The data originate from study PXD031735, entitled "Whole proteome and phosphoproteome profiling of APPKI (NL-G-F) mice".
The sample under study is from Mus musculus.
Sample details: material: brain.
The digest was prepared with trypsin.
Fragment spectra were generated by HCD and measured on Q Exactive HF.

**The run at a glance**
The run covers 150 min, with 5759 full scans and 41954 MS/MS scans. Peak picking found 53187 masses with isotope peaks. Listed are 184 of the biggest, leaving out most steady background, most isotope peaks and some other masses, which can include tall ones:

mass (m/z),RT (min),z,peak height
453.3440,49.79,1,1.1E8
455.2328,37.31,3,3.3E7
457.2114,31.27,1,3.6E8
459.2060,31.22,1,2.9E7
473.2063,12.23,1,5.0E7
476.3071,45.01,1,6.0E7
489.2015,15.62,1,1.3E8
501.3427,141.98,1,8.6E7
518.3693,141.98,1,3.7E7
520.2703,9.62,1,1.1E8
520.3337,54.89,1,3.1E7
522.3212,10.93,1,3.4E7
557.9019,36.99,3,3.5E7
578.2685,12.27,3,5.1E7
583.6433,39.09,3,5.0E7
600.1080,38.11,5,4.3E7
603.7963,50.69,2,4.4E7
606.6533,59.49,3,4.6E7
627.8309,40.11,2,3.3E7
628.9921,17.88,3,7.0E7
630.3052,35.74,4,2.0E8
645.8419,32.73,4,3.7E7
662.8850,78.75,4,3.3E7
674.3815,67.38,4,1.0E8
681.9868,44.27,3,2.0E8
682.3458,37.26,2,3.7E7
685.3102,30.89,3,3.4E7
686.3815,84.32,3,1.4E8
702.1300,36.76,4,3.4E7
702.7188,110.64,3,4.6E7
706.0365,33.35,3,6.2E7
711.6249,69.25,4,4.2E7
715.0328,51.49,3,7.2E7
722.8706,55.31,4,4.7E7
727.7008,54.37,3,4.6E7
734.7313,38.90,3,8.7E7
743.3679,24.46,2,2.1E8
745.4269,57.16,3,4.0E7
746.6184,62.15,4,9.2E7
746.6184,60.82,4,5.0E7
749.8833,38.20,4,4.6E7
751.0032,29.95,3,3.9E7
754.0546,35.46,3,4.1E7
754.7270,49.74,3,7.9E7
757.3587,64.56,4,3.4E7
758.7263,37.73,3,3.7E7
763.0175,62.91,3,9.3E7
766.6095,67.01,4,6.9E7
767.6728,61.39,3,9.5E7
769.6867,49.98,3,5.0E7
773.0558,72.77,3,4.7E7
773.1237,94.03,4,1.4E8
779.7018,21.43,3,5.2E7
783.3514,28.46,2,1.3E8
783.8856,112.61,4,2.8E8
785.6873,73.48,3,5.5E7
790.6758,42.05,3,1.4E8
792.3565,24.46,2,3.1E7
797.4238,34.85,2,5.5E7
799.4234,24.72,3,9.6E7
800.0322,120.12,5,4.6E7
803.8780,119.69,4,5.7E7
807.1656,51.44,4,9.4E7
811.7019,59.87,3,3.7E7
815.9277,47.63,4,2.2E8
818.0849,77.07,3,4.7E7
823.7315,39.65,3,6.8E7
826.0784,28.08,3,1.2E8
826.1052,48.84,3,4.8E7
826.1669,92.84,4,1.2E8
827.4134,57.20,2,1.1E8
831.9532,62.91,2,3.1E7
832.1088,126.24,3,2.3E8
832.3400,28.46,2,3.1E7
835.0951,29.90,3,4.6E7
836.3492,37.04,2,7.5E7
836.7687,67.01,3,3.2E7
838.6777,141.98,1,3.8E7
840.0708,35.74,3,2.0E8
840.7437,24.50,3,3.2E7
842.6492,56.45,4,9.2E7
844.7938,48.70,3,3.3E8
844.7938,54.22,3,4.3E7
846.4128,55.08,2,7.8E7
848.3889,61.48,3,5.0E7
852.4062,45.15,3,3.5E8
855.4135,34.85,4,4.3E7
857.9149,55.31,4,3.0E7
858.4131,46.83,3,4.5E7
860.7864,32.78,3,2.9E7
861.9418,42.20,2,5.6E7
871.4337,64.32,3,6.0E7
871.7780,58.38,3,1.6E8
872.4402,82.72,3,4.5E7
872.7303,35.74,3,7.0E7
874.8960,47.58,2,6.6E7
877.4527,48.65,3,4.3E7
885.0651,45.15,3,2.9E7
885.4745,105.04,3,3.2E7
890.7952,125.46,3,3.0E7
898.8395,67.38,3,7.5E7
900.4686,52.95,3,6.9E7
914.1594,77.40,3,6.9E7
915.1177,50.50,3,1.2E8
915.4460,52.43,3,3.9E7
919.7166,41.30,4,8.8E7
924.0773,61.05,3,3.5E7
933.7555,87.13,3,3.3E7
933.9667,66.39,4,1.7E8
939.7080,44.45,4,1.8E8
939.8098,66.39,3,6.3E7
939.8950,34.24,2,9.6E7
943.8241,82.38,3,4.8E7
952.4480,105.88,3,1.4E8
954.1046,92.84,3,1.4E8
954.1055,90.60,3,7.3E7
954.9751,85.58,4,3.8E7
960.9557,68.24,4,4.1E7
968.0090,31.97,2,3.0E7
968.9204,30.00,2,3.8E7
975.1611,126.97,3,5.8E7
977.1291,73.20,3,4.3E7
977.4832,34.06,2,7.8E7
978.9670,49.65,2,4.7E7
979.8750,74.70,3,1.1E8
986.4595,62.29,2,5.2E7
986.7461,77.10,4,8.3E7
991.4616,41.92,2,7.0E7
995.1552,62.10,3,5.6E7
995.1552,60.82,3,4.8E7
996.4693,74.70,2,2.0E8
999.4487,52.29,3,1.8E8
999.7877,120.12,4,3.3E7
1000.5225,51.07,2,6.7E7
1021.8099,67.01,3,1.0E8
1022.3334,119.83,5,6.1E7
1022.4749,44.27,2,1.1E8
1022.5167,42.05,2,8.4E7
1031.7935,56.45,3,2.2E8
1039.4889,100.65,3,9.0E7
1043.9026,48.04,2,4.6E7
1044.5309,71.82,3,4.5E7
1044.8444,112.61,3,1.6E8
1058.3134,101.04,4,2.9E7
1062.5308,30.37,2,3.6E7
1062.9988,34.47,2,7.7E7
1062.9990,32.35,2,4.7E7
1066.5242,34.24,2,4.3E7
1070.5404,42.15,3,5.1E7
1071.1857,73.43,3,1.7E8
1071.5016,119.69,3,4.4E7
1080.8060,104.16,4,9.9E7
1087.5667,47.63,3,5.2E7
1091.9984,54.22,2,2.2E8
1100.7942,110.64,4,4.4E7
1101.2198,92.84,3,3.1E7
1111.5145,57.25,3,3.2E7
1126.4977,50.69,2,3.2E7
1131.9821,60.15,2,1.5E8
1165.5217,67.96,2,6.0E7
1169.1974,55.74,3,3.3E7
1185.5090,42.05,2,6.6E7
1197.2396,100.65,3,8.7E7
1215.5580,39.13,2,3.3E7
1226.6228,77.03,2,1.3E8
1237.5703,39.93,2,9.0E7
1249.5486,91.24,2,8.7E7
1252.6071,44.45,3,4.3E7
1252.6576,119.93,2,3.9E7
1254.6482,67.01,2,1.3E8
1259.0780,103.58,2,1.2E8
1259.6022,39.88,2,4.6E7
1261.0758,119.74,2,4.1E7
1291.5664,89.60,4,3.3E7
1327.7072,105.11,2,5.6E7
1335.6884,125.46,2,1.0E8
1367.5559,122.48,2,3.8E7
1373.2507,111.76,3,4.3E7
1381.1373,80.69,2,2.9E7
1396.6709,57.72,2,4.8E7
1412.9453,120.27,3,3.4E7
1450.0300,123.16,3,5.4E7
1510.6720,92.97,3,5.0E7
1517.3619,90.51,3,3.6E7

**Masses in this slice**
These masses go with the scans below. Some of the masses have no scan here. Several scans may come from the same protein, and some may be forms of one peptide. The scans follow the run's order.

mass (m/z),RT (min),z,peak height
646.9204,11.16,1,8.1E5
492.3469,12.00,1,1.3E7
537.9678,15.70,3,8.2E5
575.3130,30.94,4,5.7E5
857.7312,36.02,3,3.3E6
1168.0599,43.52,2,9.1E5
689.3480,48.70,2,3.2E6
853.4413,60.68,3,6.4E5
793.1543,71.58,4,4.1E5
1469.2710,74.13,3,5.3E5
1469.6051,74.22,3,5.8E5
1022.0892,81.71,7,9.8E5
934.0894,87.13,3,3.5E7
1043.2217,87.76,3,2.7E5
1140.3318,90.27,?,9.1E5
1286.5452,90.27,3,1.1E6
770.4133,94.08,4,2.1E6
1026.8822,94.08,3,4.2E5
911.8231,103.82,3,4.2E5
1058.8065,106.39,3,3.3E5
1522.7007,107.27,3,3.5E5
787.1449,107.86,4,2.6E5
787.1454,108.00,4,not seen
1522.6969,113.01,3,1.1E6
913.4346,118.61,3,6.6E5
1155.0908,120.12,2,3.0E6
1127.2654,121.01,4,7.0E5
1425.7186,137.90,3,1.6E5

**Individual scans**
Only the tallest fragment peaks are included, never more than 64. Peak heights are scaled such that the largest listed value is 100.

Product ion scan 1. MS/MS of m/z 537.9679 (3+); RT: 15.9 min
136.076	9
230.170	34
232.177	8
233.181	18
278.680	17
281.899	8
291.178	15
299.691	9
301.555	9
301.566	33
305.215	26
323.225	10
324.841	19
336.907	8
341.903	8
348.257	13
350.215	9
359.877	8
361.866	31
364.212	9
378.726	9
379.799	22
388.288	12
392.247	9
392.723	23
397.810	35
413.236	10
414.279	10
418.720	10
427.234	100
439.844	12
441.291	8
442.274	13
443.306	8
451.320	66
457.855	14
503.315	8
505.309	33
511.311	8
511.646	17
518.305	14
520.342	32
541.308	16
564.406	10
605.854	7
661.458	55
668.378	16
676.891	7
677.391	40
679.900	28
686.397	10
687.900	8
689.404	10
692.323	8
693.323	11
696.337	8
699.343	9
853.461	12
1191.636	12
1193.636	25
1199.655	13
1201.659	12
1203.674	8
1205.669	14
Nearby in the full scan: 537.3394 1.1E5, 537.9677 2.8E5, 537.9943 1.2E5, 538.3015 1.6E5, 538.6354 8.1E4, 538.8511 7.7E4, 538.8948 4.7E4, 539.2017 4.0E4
Assigned peaks:
y1 +K[TMTpro]: 451.320
y2 +L: 564.406
y3 +P: 661.458
b1 +[TMTpro]-H: 442.274
b2++ +R: 299.691
b3++ +E: 364.212
b4++ +G: 392.723
b2-NH3++: 291.178
b5-H3PO4: 853.461
b5-H3PO4++: 427.234
a1: 414.279
p-H3PO4+++: 505.309
whole tag: 305.215
Peptide: [TMTpro]-HREGS[Phospho]PLK[TMTpro], 0.99
Source protein: Ermin (Ermn, Q5EBJ4)

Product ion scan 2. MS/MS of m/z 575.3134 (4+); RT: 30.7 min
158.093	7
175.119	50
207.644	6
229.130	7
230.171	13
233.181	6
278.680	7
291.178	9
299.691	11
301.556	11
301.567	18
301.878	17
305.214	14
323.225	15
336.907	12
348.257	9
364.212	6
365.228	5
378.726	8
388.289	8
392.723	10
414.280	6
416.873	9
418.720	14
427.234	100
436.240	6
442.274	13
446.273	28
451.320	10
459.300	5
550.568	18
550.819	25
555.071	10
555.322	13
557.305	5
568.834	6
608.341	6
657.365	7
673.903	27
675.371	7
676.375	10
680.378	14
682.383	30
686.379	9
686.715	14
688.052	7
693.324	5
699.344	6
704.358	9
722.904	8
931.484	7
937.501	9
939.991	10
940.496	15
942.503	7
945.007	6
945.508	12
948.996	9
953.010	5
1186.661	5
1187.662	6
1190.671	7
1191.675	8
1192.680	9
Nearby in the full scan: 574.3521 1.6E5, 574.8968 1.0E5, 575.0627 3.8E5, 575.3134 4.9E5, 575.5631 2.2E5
Assigned peaks:
y1 +R: 175.119
y4 +SLA: 446.273
y6 +EE: 704.358
y7++ +K[TMTpro]: 568.834
y9++ +PL: 673.903
b1 +[TMTpro]-H: 442.274
b2++ +R: 299.691
b3++ +E: 364.212
b4++ +G: 392.723
y1-NH3: 158.093
y2-NH3: 229.130
y5-H2O: 557.305
b2-NH3++: 291.178
b5-H3PO4++: 427.234
a1: 414.280
p-H3PO4++++: 550.568
whole tag: 305.214
p-H3PO4++++ isotope: 550.819
Peptide: [TMTpro]-HREGS[Phospho]PLK[TMTpro]EESLAR as its M+1 isotope, 0.99
Source protein: Ermin (Ermn, Q5EBJ4)

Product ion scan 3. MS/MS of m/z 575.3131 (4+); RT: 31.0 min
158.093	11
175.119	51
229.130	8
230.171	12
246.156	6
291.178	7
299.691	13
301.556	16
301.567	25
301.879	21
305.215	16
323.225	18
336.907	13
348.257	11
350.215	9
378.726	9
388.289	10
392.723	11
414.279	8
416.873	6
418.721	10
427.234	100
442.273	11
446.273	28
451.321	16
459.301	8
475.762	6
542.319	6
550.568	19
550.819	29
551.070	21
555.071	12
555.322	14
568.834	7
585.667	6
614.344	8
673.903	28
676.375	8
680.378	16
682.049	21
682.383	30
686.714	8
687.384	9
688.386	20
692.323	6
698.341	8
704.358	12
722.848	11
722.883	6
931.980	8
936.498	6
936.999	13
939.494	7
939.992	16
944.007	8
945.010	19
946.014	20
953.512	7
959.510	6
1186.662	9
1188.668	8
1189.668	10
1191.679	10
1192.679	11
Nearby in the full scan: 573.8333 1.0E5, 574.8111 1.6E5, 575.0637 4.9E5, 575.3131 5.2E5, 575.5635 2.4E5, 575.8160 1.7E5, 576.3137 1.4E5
Assigned peaks:
y1 +R: 175.119
y2 +A: 246.156
y4 +SL: 446.273
y6 +EE: 704.358
y7++ +K[TMTpro]: 568.834
y9++ +PL: 673.903
b1 +[TMTpro]-H: 442.273
b2++ +R: 299.691
b4++ +EG: 392.723
y1-NH3: 158.093
y2-NH3: 229.130
b2-NH3++: 291.178
b5-H3PO4++: 427.234
b6-H3PO4++: 475.762
a1: 414.279
p-H3PO4++++: 550.568
whole tag: 305.215
p-H3PO4++++ isotope: 550.819
p-H3PO4++++ 2nd isotope: 551.070
Peptide: [TMTpro]-HREGS[Phospho]PLK[TMTpro]EESLAR as its M+1 isotope, 0.99
Source protein: Ermin (Ermn, Q5EBJ4)

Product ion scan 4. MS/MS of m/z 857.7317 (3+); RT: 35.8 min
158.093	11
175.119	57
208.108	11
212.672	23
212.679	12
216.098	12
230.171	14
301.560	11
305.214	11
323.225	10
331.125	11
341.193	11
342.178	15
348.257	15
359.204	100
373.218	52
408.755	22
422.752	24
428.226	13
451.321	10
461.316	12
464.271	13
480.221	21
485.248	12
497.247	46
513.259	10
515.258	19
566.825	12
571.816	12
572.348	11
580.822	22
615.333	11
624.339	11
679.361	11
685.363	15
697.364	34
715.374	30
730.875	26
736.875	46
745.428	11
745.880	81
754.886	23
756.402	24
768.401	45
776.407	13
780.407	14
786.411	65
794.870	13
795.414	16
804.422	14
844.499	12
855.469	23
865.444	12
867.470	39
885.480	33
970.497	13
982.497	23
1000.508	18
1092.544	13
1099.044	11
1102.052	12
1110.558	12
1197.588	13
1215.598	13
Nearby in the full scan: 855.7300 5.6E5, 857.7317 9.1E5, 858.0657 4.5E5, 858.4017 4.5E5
Assigned peaks:
y1 +R: 175.119
y3 +PS: 359.204
b1 +[TMTpro]-R: 461.316
b11++: 794.870
y1-NH3: 158.093
y3-H2O: 341.193
y3-NH3: 342.178
y4-H3PO4: 428.226
y5-H3PO4: 515.258
y7-H3PO4: 715.374
y8-H3PO4: 786.411
y9-H3PO4: 885.480
y10-H3PO4: 1000.508
y12-H3PO4: 1215.598
b2-NH3: 572.348
b4-H3PO4: 745.428
b4-H3PO4++: 373.218
b5-H3PO4: 844.499
b5-H3PO4++: 422.752
b6-H2O++: 513.259
b8-H3PO4++: 580.822
b9-H3PO4++: 624.339
b11-H3PO4++: 745.880
b12-H3PO4++: 795.414
int. QS: 216.098
int. SQD: 331.125
whole tag: 305.214
Peptide: [TMTpro]-RQSS[Phospho]VTSQSQDVASLSS[Phospho]PSR, 0.80 / [TMTpro]-RQS[Phospho]SVTSQSQDVASLSS[Phospho]PSR, 0.15
Source protein: Calcium-transporting ATPase (Atp2b2, S4R1C4)

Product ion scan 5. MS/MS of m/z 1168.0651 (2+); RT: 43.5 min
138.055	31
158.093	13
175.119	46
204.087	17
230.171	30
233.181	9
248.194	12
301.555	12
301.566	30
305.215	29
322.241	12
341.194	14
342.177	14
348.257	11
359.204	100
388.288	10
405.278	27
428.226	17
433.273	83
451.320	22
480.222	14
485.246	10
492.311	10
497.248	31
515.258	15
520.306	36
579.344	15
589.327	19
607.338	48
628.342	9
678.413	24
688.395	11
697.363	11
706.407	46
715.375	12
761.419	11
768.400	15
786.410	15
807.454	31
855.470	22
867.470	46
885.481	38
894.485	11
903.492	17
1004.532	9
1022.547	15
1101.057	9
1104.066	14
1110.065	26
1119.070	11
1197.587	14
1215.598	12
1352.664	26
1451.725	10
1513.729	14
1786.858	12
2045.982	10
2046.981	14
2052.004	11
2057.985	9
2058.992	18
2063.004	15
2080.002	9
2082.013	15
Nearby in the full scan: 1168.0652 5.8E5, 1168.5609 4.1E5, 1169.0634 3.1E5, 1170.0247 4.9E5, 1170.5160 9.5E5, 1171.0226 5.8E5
Assigned peaks:
y1 +R: 175.119
y3 +PS: 359.204
b1 +[TMTpro]-Q: 433.273
b2 +S: 520.306
b3 +S: 607.338
b4 +V: 706.407
b5 +T: 807.454
b6 +S: 894.485
b7 +Q: 1022.547
b10 +SQD: 1352.664
b11 +V: 1451.725
y1-NH3: 158.093
y3-H2O: 341.194
y3-NH3: 342.177
y4-H3PO4: 428.226
y5-H3PO4: 515.258
y6-H3PO4: 628.342
y7-H3PO4: 715.375
y8-H3PO4: 786.410
y9-H3PO4: 885.481
y12-H3PO4: 1215.598
b3-H2O: 589.327
b4-H2O: 688.395
b7-H2O: 1004.532
a1: 405.278
a2: 492.311
a3: 579.344
a4: 678.413
p-H3PO4++: 1119.070
whole tag: 305.215
Peptide: [TMTpro]-QSSVTSQSQDVASLSS[Phospho]PSR, 0.98
Source protein: Calcium-transporting ATPase (Atp2b2, S4R1C4)

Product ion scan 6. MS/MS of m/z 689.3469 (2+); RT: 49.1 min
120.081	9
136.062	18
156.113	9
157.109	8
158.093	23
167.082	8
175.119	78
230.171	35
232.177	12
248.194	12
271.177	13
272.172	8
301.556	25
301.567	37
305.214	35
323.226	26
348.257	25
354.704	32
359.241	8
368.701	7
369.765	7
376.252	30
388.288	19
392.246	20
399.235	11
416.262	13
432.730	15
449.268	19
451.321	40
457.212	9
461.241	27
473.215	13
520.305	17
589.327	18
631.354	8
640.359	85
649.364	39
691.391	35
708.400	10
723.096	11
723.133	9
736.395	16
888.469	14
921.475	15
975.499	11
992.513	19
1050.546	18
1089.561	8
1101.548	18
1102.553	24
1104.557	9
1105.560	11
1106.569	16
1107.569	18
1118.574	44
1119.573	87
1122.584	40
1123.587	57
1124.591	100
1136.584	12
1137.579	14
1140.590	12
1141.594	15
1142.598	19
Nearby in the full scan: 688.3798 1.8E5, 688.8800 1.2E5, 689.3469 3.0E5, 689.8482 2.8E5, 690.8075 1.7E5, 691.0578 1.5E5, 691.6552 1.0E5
Assigned peaks:
y1 +R: 175.119
y3 +AL: 359.241
y4 +G: 416.262
y6 +FQ: 691.391
b1 +[TMTpro]-S: 392.246
b2 +G: 449.268
b3 +A: 520.305
y1-H2O: 157.109
y1-NH3: 158.093
y2-NH3: 271.177
y4-NH3: 399.235
y9-H3PO4: 888.469
b4-H3PO4: 589.327
b5-H3PO4: 736.395
b7-H3PO4: 921.475
b8-H3PO4: 992.513
p-H3PO4++: 640.359
imm(F): 120.081
whole tag: 305.214
Peptide: [TMTpro]-SGAS[Phospho]FQGALR, 0.99
Source protein: Calcium-transporting ATPase (Atp2b2, S4R1C4)

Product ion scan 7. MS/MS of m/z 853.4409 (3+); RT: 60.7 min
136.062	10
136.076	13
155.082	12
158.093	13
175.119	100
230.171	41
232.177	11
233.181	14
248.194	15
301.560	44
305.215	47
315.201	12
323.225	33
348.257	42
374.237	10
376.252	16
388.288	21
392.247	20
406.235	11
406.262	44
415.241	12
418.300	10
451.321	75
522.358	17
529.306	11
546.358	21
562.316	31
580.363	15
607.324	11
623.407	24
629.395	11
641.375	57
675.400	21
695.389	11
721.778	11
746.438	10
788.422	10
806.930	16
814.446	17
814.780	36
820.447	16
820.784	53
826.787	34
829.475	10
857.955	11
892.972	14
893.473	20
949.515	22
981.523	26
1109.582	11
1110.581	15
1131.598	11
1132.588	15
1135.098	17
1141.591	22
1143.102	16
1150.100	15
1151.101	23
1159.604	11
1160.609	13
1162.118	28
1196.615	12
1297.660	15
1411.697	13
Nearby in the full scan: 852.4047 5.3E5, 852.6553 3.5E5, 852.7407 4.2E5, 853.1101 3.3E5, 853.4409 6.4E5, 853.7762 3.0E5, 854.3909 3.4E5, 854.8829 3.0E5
Assigned peaks:
y1 +R: 175.119
y6: 641.375
y13++: 607.324
y17++: 806.930
y19++ +AT: 892.972
y20++ +I: 949.515
b1 +[TMTpro]-T: 406.262
y1-NH3: 158.093
y10-NH3: 981.523
y12-NH3: 1109.582
y13-NH3: 1196.615
y14-NH3: 1297.660
y15-NH3: 1411.697
b3-H3PO4: 562.316
b4-H3PO4: 675.400
b5-H3PO4: 746.438
p-H3PO4+++: 820.447
whole tag: 305.215
p-H3PO4+++ isotope: 820.784
y19++ isotope: 893.473
y12-NH3 isotope: 1110.581
Peptide: [TMTpro]-TSS[Phospho]IATALNTSGAGGSRPAQAVR as its M+1 isotope, 0.70 / [TMTpro]-TS[Phospho]SIATALNTSGAGGSRPAQAVR as its M+1 isotope, 0.20
Source protein: Misshapen-like kinase 1 (Mink1, Q9JM52)

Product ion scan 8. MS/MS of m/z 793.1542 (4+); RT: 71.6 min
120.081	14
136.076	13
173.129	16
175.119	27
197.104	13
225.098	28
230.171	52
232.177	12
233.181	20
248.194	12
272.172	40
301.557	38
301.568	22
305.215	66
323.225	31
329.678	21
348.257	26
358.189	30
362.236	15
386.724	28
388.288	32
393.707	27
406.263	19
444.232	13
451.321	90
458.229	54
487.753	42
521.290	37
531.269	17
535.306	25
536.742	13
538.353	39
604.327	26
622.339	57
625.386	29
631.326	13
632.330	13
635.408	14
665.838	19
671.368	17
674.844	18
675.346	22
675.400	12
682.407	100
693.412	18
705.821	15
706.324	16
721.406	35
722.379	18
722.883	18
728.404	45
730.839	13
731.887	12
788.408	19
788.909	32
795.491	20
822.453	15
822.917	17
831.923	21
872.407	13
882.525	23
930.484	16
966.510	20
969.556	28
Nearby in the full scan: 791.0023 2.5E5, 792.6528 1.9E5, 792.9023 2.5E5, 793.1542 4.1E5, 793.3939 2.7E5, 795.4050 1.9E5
Assigned peaks:
y1 +K[TMTpro]: 451.321
y2 +S: 538.353
y3 +S: 625.386
y4 +G: 682.407
y5 +I: 795.491
y6 +S: 882.525
y7 +S: 969.556
b6++: 536.742
b4-H3PO4++: 386.724
b6-H3PO4++: 487.753
b7-H3PO4++: 531.269
b9-H3PO4++: 631.326
b10-H3PO4++: 674.844
b13-H3PO4++: 831.923
b13-NH3++: 872.407
whole tag: 305.215
b10-H3PO4++ isotope: 675.346
Peptide: [TMTpro]-RQNS[Phospho]SDSISSLNSITSHSSIGSSK[TMTpro] as its M+2 isotope, 0.85 / [TMTpro]-RQNSS[Phospho]DSISSLNSITSHSSIGSSK[TMTpro] as its M+2 isotope, 0.10
Source protein: Neuron navigator 1 (Nav1, Q8CH77)

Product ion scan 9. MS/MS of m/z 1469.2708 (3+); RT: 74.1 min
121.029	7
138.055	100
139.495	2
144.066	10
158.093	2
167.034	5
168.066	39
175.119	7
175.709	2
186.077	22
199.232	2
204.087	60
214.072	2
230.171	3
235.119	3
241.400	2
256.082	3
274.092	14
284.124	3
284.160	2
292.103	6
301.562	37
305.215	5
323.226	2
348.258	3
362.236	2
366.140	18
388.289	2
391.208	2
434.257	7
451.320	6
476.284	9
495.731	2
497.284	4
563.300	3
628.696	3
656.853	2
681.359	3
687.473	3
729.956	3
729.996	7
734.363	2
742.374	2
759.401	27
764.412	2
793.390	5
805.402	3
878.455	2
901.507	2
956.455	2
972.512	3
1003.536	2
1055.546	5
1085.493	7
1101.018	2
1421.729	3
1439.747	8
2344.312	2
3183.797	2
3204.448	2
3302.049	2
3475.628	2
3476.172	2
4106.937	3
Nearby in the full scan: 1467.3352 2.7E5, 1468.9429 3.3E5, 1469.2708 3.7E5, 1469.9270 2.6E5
Assigned peaks:
y1 +R: 175.119
y4 +STL: 476.284
y7 +PGE: 759.401
y9 +NV: 972.512
b1 +[TMTpro]-E: 434.257
b2 +E: 563.300
b4 +TE: 793.390
b5 +Y: 956.455
b6 +E: 1085.493
y1-NH3: 158.093
y7-NH3: 742.374
y10-CH4SO: 1055.546
whole tag: 305.215
Peptide: [TMTpro]-EETEYEYSGSEEEDDSHGEEGEPSS[Phospho]IM[Oxidation]NVPGESTLR as its M+1 isotope, 0.30 / [TMTpro]-EETEYEYSGSEEEDDSHGEEGEPS[Phospho]SIM[Oxidation]NVPGESTLR as its M+1 isotope, 0.25 / [TMTpro]-EETEYEY[Phospho]SGSEEEDDSHGEEGEPSSIM[Oxidation]NVPGESTLR as its M+1 isotope, 0.10 / [TMTpro]-EETEYEYS[Phospho]GSEEEDDSHGEEGEPSSIM[Oxidation]NVPGESTLR as its M+1 isotope, 0.10
Source protein: Misshapen-like kinase 1 (Mink1, Q9JM52), if the peptide is right

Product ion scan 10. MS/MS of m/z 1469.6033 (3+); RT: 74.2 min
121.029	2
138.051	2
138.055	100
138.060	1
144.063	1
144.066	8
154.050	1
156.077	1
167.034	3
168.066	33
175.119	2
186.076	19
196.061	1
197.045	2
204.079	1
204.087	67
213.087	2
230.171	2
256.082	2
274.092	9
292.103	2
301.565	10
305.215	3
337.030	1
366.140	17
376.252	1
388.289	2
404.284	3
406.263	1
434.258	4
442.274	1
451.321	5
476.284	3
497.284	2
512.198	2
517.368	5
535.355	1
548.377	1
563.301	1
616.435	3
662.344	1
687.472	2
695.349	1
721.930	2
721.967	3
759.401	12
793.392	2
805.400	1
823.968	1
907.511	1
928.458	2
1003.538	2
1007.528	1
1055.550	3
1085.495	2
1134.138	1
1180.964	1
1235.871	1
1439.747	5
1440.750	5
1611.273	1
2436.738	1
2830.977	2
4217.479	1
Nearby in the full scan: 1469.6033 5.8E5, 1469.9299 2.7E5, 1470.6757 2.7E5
Assigned peaks:
y1 +R: 175.119
y4 +STL: 476.284
y6 +GE: 662.344
y7 +P: 759.401
b1 +[TMTpro]-E: 434.258
b2 +E: 563.301
b4 +TE: 793.392
b6 +YE: 1085.495
y10-CH4SO: 1055.550
a1: 406.263
whole tag: 305.215
Peptide: [TMTpro]-EETEYEYSGSEEEDDSHGEEGEPSS[Phospho]IM[Oxidation]NVPGESTLR as its M+2 isotope, 0.15 / [TMTpro]-EETEYEYSGSEEEDDSHGEEGEPS[Phospho]SIM[Oxidation]NVPGESTLR as its M+2 isotope, 0.15 / [TMTpro]-EETEYEY[Phospho]SGSEEEDDSHGEEGEPSSIM[Oxidation]NVPGESTLR as its M+2 isotope, 0.10 / [TMTpro]-EETEYEYS[Phospho]GSEEEDDSHGEEGEPSSIM[Oxidation]NVPGESTLR as its M+2 isotope, 0.05
Source protein: Misshapen-like kinase 1 (Mink1, Q9JM52), if the peptide is right

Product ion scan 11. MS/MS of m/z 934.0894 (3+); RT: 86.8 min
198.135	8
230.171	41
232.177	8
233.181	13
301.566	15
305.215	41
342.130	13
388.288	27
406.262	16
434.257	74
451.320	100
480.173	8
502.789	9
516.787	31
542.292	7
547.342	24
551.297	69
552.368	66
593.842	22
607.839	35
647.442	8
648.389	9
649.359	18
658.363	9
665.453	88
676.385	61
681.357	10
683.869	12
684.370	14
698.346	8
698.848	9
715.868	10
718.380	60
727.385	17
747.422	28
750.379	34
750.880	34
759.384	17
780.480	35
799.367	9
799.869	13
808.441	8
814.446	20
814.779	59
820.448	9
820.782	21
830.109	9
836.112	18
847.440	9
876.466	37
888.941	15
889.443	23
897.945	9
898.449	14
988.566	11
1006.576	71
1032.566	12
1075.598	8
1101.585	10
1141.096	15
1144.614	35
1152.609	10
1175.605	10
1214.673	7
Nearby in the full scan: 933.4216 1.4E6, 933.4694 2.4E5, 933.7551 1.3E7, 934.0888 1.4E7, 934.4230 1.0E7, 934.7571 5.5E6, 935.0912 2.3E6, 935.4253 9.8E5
Assigned peaks:
y1 +K[TMTpro]: 451.320
b1 +[TMTpro]-E: 434.257
b2 +I: 547.342
b5 +DVD: 876.466
b6 +R: 1032.566
b6++: 516.787
b7-H3PO4: 1101.585
b7-H3PO4++: 551.297
a1: 406.262
whole tag: 305.215
Peptide: [TMTpro]-EIDVDRS[Phospho]GTMNSY[Phospho]EMRK[TMTpro] as its M+1 isotope, 0.25 / [TMTpro]-EIDVDRS[Phospho]GT[Phospho]MN[Deamidated]SYEMRK[TMTpro], 0.05
Source protein: Calpain-2 catalytic subunit (Capn2, O08529), if the peptide is right

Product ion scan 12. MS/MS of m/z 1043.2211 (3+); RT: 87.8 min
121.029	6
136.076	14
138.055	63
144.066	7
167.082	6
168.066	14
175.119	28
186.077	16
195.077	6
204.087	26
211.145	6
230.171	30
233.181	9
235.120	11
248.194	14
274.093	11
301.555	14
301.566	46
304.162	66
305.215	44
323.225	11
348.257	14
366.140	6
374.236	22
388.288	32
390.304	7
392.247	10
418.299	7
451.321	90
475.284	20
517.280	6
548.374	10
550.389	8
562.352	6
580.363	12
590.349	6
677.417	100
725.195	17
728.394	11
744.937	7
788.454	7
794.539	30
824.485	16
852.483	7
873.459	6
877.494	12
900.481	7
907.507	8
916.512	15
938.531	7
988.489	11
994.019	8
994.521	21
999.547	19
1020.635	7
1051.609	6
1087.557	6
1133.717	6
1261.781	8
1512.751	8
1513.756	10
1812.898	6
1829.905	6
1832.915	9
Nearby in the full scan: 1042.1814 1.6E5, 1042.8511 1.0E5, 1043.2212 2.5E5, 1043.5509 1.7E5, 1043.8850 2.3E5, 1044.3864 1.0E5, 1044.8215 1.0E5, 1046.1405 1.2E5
Assigned peaks:
y1 +K[TMTpro]: 451.321
y2 +E: 580.363
y3 +P: 677.417
y4 +F: 824.485
y5 +N: 938.531
y6 +L: 1051.609
b2 +[TMTpro]-GK[TMTpro]: 794.539
b4 +PE: 1020.635
b5 +L: 1133.717
b6 +Q: 1261.781
y2-H2O: 562.352
b9-H3PO4++: 744.937
b10-H3PO4++: 788.454
b11-H3PO4++: 852.483
b12-H3PO4++: 916.512
whole tag: 305.215
Peptide: [TMTpro]-GK[TMTpro]PELQS[Phospho]SASQQM[Oxidation]LNFPEK[TMTpro], 0.50 / [TMTpro]-GK[TMTpro]PELQSS[Phospho]ASQQM[Oxidation]LNFPEK[TMTpro], 0.45
Source protein: a variant or close relative of SWI/SNF complex subunit SMARCC2 (Smarcc2, Q6PDG5)

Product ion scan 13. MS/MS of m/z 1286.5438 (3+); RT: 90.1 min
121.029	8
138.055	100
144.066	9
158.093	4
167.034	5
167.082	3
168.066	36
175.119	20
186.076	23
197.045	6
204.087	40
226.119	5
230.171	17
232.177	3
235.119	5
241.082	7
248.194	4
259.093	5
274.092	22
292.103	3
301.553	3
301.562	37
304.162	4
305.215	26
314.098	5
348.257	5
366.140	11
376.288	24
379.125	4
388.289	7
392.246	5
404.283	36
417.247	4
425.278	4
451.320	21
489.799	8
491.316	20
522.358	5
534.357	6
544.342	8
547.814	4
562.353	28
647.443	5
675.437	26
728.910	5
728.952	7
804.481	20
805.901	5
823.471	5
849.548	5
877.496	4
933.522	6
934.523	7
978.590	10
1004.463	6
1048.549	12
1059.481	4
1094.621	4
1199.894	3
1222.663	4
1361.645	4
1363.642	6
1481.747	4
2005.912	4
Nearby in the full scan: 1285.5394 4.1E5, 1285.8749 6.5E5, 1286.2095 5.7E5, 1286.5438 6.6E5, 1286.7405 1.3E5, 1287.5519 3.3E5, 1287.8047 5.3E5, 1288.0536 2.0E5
Assigned peaks: -
Peptide: no confident match

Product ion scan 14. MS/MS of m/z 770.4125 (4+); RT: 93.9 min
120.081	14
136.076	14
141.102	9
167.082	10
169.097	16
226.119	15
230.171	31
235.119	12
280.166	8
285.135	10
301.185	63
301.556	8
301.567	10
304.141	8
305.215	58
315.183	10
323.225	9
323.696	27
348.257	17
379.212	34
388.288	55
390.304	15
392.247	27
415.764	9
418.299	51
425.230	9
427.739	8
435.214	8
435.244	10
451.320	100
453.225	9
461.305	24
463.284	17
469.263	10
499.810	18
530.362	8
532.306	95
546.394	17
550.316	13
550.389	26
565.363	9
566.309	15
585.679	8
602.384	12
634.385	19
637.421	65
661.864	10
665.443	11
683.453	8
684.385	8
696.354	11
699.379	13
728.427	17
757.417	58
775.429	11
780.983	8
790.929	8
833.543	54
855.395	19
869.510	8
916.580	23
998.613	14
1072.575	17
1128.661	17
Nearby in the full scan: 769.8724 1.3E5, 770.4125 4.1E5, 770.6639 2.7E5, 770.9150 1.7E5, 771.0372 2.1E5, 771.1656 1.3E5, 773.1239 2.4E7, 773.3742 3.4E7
Assigned peaks:
y1 +K[TMTpro]: 451.320
y2 +V: 550.389
y3 +S: 637.421
y5 +PV: 833.543
b1 +[TMTpro]-S: 392.247
b2 +A: 463.284
b5 +S[Phospho]PQ: 855.395
y6-H3PO4: 916.580
y8-H3PO4: 1128.661
y9-H3PO4++: 780.983
b3-H3PO4: 532.306
b5-H3PO4: 757.417
b8-H3PO4: 1072.575
b10-H3PO4++: 661.864
int. PA-CO: 141.102
int. PA: 169.097
int. PQ: 226.119
int. FH: 285.135
int. PAFH: 453.225
int. K[TMTpro]P: 530.362
int. LK[TMTpro]: 546.394
int. PAFHL: 566.309
int. HLK[TMTpro]: 683.453
int. PAFHLK[TMTpro]: 998.613
imm(F): 120.081
whole tag: 305.215
Peptide: [TMTpro]-SAS[Phospho]PQPAFHLK[TMTpro]PDT[Phospho]PVSVK[TMTpro], 0.99
Source protein: Protocadherin 9 (Pcdh9, F8VPK8)

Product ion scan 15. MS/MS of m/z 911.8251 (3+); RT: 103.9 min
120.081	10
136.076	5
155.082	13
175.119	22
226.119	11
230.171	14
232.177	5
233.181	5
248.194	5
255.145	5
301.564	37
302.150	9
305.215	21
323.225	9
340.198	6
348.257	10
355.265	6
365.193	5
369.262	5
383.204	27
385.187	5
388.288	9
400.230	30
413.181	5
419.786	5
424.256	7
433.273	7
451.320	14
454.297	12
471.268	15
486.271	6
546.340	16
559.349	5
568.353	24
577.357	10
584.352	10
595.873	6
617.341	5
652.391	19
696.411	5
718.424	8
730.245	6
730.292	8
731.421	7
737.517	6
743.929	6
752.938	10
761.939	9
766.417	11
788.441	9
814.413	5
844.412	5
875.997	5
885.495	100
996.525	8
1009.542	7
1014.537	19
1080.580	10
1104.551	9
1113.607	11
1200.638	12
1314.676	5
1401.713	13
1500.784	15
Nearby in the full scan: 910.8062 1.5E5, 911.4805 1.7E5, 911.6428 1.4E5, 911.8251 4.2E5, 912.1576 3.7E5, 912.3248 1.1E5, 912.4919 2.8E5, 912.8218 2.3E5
Assigned peaks:
y1 +R: 175.119
y4 +PGA: 400.230
y5 +A: 471.268
y6 +L: 584.352
y7 +F: 731.421
y8 +G: 788.441
y9 +P: 885.495
y10 +E: 1014.537
y11 +V: 1113.607
y12 +S: 1200.638
y13 +N: 1314.676
y14 +S: 1401.713
y15 +V: 1500.784
b1 +[TMTpro]-K[TMTpro]: 737.517
b1++: 369.262
b2++ +T: 419.786
b5++ +S[Phospho]LD: 617.341
y4-NH3: 383.204
y10-H2O: 996.525
b3-H3PO4++: 454.297
b5-H3PO4++: 568.353
b8-H3PO4++: 718.424
b9-H3PO4++: 761.939
b11-H3PO4++: 875.997
int. PG: 155.082
int. APG: 226.119
int. PGF: 302.150
int. PGFLA: 486.271
imm(F): 120.081
whole tag: 305.215
Peptide: [TMTpro]-K[TMTpro]TS[Phospho]LDVSNSVEPGFLAPGAR, 0.95
Source protein: Neuron navigator 1 (Nav1, Q8CH77)

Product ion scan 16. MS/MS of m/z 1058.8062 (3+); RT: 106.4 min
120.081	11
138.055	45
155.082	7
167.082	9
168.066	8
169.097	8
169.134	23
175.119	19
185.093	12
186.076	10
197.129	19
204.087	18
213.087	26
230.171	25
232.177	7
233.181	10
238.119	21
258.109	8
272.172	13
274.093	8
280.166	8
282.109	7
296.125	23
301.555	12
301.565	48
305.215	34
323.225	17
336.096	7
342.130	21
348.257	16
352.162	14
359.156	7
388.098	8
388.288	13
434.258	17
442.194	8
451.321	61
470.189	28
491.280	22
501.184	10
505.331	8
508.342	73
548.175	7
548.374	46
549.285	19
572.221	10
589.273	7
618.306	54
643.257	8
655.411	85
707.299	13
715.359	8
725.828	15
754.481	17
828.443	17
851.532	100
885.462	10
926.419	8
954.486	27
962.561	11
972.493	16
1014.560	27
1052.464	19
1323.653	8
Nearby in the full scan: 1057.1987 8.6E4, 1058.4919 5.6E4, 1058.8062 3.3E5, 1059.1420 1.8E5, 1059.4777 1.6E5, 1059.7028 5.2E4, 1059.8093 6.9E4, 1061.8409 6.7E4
Assigned peaks:
y1 +K[TMTpro]: 451.321
y2 +G: 508.342
y3 +F: 655.411
y4 +V: 754.481
y5 +P: 851.532
b1 +[TMTpro]-E: 434.258
b2 +D: 549.285
b5 +S[Phospho]PL: 926.419
y6-NH3: 962.561
b3-H3PO4: 618.306
b4-H3PO4: 715.359
b5-H3PO4: 828.443
b6-H3PO4: 885.462
b7-H3PO4: 972.493
b7-H2O: 1052.464
int. PG: 155.082
int. SP-H2O: 167.082
int. PV-CO: 169.134
int. SP: 185.093
int. PV: 197.129
int. PD: 213.087
int. EQ: 258.109
int. PGT[Phospho]: 336.096
int. PDE: 342.130
int. PDEQ: 470.189
int. PGT[Phospho]PD: 548.175
imm(F): 120.081
whole tag: 305.215
Peptide: [TMTpro]-EDS[Phospho]PLGSPGS[Phospho]QPGT[Phospho]PDEQPVFGK[TMTpro], 0.40 / [TMTpro]-EDS[Phospho]PLGS[Phospho]PGSQPGT[Phospho]PDEQPVFGK[TMTpro], 0.40 / [TMTpro]-EDS[Phospho]PLGS[Phospho]PGS[Phospho]QPGTPDEQPVFGK[TMTpro], 0.15
Source protein: Ermin (Ermn, Q5EBJ4)

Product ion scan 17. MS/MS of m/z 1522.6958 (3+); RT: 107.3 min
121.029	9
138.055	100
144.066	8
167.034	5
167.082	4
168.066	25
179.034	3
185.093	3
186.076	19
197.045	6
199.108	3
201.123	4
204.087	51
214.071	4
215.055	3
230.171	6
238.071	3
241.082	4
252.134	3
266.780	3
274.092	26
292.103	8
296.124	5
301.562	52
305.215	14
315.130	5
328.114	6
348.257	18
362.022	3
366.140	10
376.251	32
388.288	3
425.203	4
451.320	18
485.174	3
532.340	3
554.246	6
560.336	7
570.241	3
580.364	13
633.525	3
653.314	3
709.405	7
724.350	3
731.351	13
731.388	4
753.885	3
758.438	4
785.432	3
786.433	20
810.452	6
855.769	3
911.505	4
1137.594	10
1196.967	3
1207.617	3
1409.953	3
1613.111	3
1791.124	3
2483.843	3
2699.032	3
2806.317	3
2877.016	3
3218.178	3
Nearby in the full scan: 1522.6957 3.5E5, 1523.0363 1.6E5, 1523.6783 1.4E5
Assigned peaks:
y1 +K[TMTpro]: 451.320
y2 +E: 580.364
y3 +E: 709.405
y4 +T: 810.452
y5 +T: 911.505
y7 +PE: 1137.594
b1 +[TMTpro]-A: 376.251
b3 +PS: 560.336
b5 +PE: 786.433
a1: 348.257
a3: 532.340
a5: 758.438
int. AQD: 315.130
int. PDD: 328.114
int. EPPT: 425.203
int. PPTEE: 554.246
int. PDDLE: 570.241
int. PPTEEV: 653.314
whole tag: 305.215
Peptide: [TMTpro]-APSPEPPTEEVAAETNST[Phospho]PDDLEAQDALS[Phospho]PETTEEK[TMTpro] as its M+2 isotope, 0.30 / [TMTpro]-APSPEPPT[Phospho]EEVAAETNSTPDDLEAQDALS[Phospho]PETTEEK[TMTpro] as its M+2 isotope, 0.20 / [TMTpro]-APSPEPPTEEVAAETNS[Phospho]TPDDLEAQDALS[Phospho]PETTEEK[TMTpro] as its M+2 isotope, 0.10 / [TMTpro]-APSPEPPTEEVAAET[Phospho]NSTPDDLEAQDALS[Phospho]PETTEEK[TMTpro] as its M+2 isotope, 0.10
Source protein: NCK-interacting protein with SH3 domain (Nckipsd, Q9ESJ4), if the peptide is right

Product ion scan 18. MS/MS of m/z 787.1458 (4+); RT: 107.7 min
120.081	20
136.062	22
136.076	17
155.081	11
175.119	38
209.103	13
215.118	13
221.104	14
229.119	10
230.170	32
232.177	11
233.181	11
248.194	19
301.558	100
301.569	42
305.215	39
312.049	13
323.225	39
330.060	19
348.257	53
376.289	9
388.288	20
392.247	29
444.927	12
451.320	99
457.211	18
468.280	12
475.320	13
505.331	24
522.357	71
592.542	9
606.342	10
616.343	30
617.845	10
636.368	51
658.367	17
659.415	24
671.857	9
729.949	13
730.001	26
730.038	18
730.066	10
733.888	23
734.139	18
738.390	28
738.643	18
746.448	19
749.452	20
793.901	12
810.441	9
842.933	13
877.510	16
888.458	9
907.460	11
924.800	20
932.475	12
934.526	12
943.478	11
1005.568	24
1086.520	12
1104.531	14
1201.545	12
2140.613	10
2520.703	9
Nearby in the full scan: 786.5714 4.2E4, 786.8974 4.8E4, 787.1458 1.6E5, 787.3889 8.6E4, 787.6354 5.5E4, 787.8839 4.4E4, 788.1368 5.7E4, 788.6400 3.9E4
Assigned peaks:
y1 +K[TMTpro]: 451.320
y2 +A: 522.357
y3 +H: 659.415
y4 +S: 746.448
y6 +ST: 934.526
b1 +[TMTpro]-Y: 468.280
y2-NH3: 505.331
b3-H3PO4: 636.368
b4-H3PO4: 749.452
b5-H3PO4: 877.510
b6-H3PO4: 1005.568
b6-NH3: 1086.520
b9-H3PO4++: 671.857
b13-H3PO4++: 842.933
b14-H3PO4++: 907.460
imm(Y): 136.076
whole tag: 305.215
Peptide: [TMTpro]-YS[Phospho]VLQQHAEADGVEALDSTSHAK[TMTpro] as its M+1 isotope, 0.99
Source protein: Sortilin (Sort1, Q6PHU5)

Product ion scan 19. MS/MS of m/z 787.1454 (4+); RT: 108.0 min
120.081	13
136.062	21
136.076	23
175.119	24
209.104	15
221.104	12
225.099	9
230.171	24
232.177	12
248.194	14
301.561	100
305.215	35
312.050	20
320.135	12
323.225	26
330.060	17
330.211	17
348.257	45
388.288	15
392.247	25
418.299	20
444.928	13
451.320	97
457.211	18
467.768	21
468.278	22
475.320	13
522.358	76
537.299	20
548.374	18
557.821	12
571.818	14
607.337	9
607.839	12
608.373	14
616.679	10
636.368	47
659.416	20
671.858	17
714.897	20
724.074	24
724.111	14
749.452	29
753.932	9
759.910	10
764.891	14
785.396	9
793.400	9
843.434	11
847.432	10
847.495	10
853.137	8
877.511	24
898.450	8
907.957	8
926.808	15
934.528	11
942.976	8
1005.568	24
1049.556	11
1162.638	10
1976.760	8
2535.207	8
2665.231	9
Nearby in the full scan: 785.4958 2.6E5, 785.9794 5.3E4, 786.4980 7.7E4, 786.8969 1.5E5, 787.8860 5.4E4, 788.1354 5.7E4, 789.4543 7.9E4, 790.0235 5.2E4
Assigned peaks:
y1 +K[TMTpro]: 451.320
y2 +A: 522.358
y3 +H: 659.416
y3++: 330.211
y5 +TS: 847.495
y6 +S: 934.528
y6++: 467.768
y7 +D: 1049.556
y8 +L: 1162.638
y12++: 759.910
b1 +[TMTpro]-Y: 468.278
b4 +S[Phospho]VL: 847.432
b2-H3PO4: 537.299
b3-H3PO4: 636.368
b4-H3PO4: 749.452
b5-H3PO4: 877.511
b6-H3PO4: 1005.568
b7-H3PO4++: 571.818
b8-H3PO4++: 607.337
b9-H3PO4++: 671.858
b11-H3PO4++: 764.891
b12-H3PO4++: 793.400
b15-H3PO4++: 942.976
int. HA: 209.104
int. SH: 225.099
imm(Y): 136.076
whole tag: 305.215
b8-H3PO4++ isotope: 607.839
Peptide: [TMTpro]-YS[Phospho]VLQQHAEADGVEALDSTSHAK[TMTpro] as its M+1 isotope, 0.99
Source protein: Sortilin (Sort1, Q6PHU5)

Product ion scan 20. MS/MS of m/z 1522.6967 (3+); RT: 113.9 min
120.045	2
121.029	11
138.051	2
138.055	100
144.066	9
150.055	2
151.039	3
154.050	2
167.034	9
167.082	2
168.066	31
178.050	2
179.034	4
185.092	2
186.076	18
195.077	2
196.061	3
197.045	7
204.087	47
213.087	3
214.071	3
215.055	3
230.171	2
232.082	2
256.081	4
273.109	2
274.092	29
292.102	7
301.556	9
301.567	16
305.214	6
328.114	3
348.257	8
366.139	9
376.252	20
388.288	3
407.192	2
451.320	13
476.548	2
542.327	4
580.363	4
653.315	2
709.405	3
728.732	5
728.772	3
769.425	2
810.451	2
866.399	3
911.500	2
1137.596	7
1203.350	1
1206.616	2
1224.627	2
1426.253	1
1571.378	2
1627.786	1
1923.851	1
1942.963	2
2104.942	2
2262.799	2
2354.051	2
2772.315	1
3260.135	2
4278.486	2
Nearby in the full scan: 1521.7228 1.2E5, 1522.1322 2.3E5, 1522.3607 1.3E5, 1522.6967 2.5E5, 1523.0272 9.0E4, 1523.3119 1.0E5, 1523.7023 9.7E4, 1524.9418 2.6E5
Assigned peaks:
y1 +K[TMTpro]: 451.320
y2 +E: 580.363
y3 +E: 709.405
y4 +T: 810.451
y5 +T: 911.500
y7 +PE: 1137.596
y8 +S: 1224.627
b1 +[TMTpro]-A: 376.252
b5: 866.399
y8-H2O: 1206.616
b3-H3PO4: 542.327
a1: 348.257
whole tag: 305.214
Peptide: [TMTpro]-APS[Phospho]PEPPTEEVAAETNST[Phospho]PDDLEAQDALSPETTEEK[TMTpro] as its M+2 isotope, 0.45 / [TMTpro]-APS[Phospho]PEPPTEEVAAETNS[Phospho]TPDDLEAQDALSPETTEEK[TMTpro] as its M+2 isotope, 0.15 / [TMTpro]-APS[Phospho]PEPPTEEVAAETNSTPDDLEAQDALS[Phospho]PETTEEK[TMTpro] as its M+2 isotope, 0.15 / [TMTpro]-APS[Phospho]PEPPTEEVAAET[Phospho]NSTPDDLEAQDALSPETTEEK[TMTpro] as its M+2 isotope, 0.10
Source protein: NCK-interacting protein with SH3 domain (Nckipsd, Q9ESJ4), if the peptide is right

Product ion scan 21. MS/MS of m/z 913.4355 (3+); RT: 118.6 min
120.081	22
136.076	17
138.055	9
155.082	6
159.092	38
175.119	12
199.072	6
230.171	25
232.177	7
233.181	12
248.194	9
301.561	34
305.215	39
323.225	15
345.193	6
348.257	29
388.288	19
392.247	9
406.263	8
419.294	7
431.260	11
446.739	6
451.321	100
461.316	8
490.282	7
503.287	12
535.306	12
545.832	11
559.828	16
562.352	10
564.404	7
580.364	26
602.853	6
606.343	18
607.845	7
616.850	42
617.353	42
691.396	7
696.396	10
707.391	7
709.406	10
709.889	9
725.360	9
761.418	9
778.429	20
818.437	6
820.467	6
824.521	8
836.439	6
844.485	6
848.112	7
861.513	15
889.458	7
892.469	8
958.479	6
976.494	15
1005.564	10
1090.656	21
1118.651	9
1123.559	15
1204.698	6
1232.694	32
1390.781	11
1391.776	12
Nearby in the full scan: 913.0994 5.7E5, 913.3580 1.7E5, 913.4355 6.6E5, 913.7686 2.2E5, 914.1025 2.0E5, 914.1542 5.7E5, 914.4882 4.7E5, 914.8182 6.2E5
Assigned peaks:
y1 +K[TMTpro]: 451.321
y2 +E: 580.364
y3 +E: 709.406
b1 +[TMTpro]-R: 461.316
b5: 861.513
b5++: 431.260
b7 +SG: 1005.564
b7++: 503.287
b8 +L: 1118.651
b8++: 559.828
b9 +N: 1232.694
b9++: 616.850
b10++ +W: 709.889
y2-H2O: 562.352
y3-H2O: 691.396
y4-H3PO4: 778.429
b5-NH3: 844.485
b9-H2O++: 607.845
a8: 1090.656
a9: 1204.698
imm(F): 120.081
imm(W): 159.092
whole tag: 305.215
b9++ isotope: 617.353
Peptide: [TMTpro]-RSLAESGLNWFS[Phospho]ES[Phospho]EEK[TMTpro] as its M+1 isotope, 0.99
Source protein: Neuron navigator 1 (Nav1, Q8CH77)

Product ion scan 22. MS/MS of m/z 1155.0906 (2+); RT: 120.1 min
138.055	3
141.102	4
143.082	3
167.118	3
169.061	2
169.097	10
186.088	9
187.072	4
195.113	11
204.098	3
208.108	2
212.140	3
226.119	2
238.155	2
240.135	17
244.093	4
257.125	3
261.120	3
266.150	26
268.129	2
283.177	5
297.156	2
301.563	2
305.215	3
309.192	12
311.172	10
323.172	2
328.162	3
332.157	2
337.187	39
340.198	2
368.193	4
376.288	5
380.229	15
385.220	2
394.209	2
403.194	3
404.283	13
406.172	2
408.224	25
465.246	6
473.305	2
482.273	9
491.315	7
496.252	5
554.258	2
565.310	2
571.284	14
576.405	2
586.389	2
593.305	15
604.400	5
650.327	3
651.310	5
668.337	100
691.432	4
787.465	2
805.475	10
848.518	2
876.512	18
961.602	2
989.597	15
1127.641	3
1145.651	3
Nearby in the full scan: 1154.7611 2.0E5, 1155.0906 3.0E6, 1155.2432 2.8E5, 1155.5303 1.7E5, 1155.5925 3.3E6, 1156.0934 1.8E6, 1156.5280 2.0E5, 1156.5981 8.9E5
Assigned peaks:
y2 +QG: 204.098
y3 +G: 261.120
y4 +A: 332.157
y5 +A: 403.194
y7 +PA: 571.284
y8 +P: 668.337
b1 +[TMTpro]-V: 404.283
b2 +S: 491.315
b3 +L: 604.400
b4 +S: 691.432
b5 +N: 805.475
b6 +A: 876.512
b7 +L: 989.597
y2-H2O: 186.088
y2-NH3: 187.072
y3-NH3: 244.093
y7-NH3: 554.258
y8-NH3: 651.310
b2-H2O: 473.305
b3-H2O: 586.389
b5-H2O: 787.465
b9-H3PO4: 1145.651
a1: 376.288
a3: 576.405
a6: 848.518
a7: 961.602
int. PA-CO: 141.102
int. AA: 143.082
int. PP-CO: 167.118
int. PA: 169.097
int. PP: 195.113
int. PAA: 240.135
int. AGQ: 257.125
int. PPA: 266.150
int. PAAA: 311.172
int. AAGQ: 328.162
int. PPAA: 337.187
int. PAAAG: 368.193
int. PPAAA: 408.224
int. PPAAAG: 465.246
int. PAAAGQ: 496.252
whole tag: 305.215
Peptide: [TMTpro]-VSLSNALSS[Phospho]PTSLPPAAAGQG, 0.60 / [TMTpro]-VSLSNALSSPTS[Phospho]LPPAAAGQG, 0.20 / [TMTpro]-VSLSNALS[Phospho]SPTSLPPAAAGQG, 0.10 / [TMTpro]-VSLSNALSSPT[Phospho]SLPPAAAGQG, 0.05
Source protein: Calcium-transporting ATPase (Atp2b2, S4R1C4)

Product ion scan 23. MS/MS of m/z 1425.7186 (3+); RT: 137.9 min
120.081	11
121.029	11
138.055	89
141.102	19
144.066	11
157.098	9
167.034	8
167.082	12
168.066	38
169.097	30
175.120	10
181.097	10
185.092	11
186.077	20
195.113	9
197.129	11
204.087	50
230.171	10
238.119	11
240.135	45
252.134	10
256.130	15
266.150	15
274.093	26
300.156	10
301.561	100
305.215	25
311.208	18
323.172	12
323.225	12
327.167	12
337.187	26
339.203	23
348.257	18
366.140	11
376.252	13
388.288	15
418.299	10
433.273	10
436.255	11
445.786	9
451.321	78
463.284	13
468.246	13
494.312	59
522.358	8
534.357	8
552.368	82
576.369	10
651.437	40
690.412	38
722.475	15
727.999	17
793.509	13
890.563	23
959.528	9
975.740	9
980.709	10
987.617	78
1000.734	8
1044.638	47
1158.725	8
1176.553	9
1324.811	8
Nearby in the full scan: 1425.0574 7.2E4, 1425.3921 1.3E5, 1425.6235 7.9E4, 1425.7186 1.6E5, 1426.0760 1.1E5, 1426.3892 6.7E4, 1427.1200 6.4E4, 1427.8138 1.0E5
Assigned peaks: -
Peptide: no reliable match

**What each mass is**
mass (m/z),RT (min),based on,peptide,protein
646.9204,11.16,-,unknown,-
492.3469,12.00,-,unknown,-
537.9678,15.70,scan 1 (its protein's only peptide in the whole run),[TMTpro]-HREGS[Phospho]PLK[TMTpro],Ermn (rests on one peptide)
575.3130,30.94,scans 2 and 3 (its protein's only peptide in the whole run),[TMTpro]-HREGS[Phospho]PLK[TMTpro]EESLAR as its M+1 isotope,Ermn (rests on one peptide)
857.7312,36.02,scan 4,[TMTpro]-RQSS[Phospho]VTSQSQDVASLSS[Phospho]PSR (site uncertain),Atp2b2
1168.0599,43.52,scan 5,[TMTpro]-QSSVTSQSQDVASLSS[Phospho]PSR,Atp2b2
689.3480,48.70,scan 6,[TMTpro]-SGAS[Phospho]FQGALR,Atp2b2
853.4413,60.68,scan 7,[TMTpro]-TSS[Phospho]IATALNTSGAGGSRPAQAVR as its M+1 isotope (site uncertain),Mink1
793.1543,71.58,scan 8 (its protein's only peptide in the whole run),[TMTpro]-RQNS[Phospho]SDSISSLNSITSHSSIGSSK[TMTpro] as its M+2 isotope (site uncertain),Nav1 (rests on one peptide)
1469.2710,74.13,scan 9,[TMTpro]-EETEYEYSGSEEEDDSHGEEGEPSS[Phospho]IM[Oxidation]NVPGESTLR as its M+1 isotope (only a guess),"Mink1, if the peptide is right"
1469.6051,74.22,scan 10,[TMTpro]-EETEYEYSGSEEEDDSHGEEGEPSS[Phospho]IM[Oxidation]NVPGESTLR as its M+2 isotope (only a guess),"Mink1, if the peptide is right"
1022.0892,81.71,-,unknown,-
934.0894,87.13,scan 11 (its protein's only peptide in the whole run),[TMTpro]-EIDVDRS[Phospho]GTMNSY[Phospho]EMRK[TMTpro] as its M+1 isotope (only a guess),"Capn2, if the peptide is right (rests on one peptide)"
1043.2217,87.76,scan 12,[TMTpro]-GK[TMTpro]PELQS[Phospho]SASQQM[Oxidation]LNFPEK[TMTpro] (site uncertain),a variant or close relative of Smarcc2
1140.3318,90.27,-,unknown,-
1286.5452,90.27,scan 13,unknown,-
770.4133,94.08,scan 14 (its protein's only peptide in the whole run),[TMTpro]-SAS[Phospho]PQPAFHLK[TMTpro]PDT[Phospho]PVSVK[TMTpro],Pcdh9 (rests on one peptide)
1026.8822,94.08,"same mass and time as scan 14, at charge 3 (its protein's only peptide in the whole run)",[TMTpro]-SAS[Phospho]PQPAFHLK[TMTpro]PDT[Phospho]PVSVK[TMTpro],Pcdh9 (rests on one peptide)
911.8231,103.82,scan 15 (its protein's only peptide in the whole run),[TMTpro]-K[TMTpro]TS[Phospho]LDVSNSVEPGFLAPGAR,Nav1 (rests on one peptide)
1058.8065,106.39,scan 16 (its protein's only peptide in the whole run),[TMTpro]-EDS[Phospho]PLGSPGS[Phospho]QPGT[Phospho]PDEQPVFGK[TMTpro] (site uncertain),Ermn (rests on one peptide)
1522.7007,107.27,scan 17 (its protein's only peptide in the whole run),[TMTpro]-APSPEPPTEEVAAETNST[Phospho]PDDLEAQDALS[Phospho]PETTEEK[TMTpro] as its M+2 isotope (only a guess),"Nckipsd, if the peptide is right (rests on one peptide)"
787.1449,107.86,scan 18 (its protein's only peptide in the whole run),[TMTpro]-YS[Phospho]VLQQHAEADGVEALDSTSHAK[TMTpro] as its M+1 isotope,Sort1 (rests on one peptide)
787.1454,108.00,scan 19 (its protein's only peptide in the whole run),[TMTpro]-YS[Phospho]VLQQHAEADGVEALDSTSHAK[TMTpro] as its M+1 isotope,Sort1 (rests on one peptide)
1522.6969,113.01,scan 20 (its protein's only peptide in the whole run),[TMTpro]-APS[Phospho]PEPPTEEVAAETNST[Phospho]PDDLEAQDALSPETTEEK[TMTpro] as its M+2 isotope (only a guess),"Nckipsd, if the peptide is right (rests on one peptide)"
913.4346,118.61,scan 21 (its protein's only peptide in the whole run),[TMTpro]-RSLAESGLNWFS[Phospho]ES[Phospho]EEK[TMTpro] as its M+1 isotope,Nav1 (rests on one peptide)
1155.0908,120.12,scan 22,[TMTpro]-VSLSNALSS[Phospho]PTSLPPAAAGQG (site uncertain),Atp2b2
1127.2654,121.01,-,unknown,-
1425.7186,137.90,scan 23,unknown,-

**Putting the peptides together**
- Scans 1, 2, 3 and 16: 3 peptides of Ermin (Ermn, Q5EBJ4). These scans cover residues 207-243 of its 281 residues.
- Scans 4, 5, 6 and 22: 4 peptides of Calcium-transporting ATPase (Atp2b2, S4R1C4). These scans cover residues 1104-1154 of its 1154 residues.
- Scans 8, 15 and 21: 3 peptides of Neuron navigator 1 (Nav1, Q8CH77). These scans cover residues 466-482, 649-668 and 1176-1199 of its 1875 residues.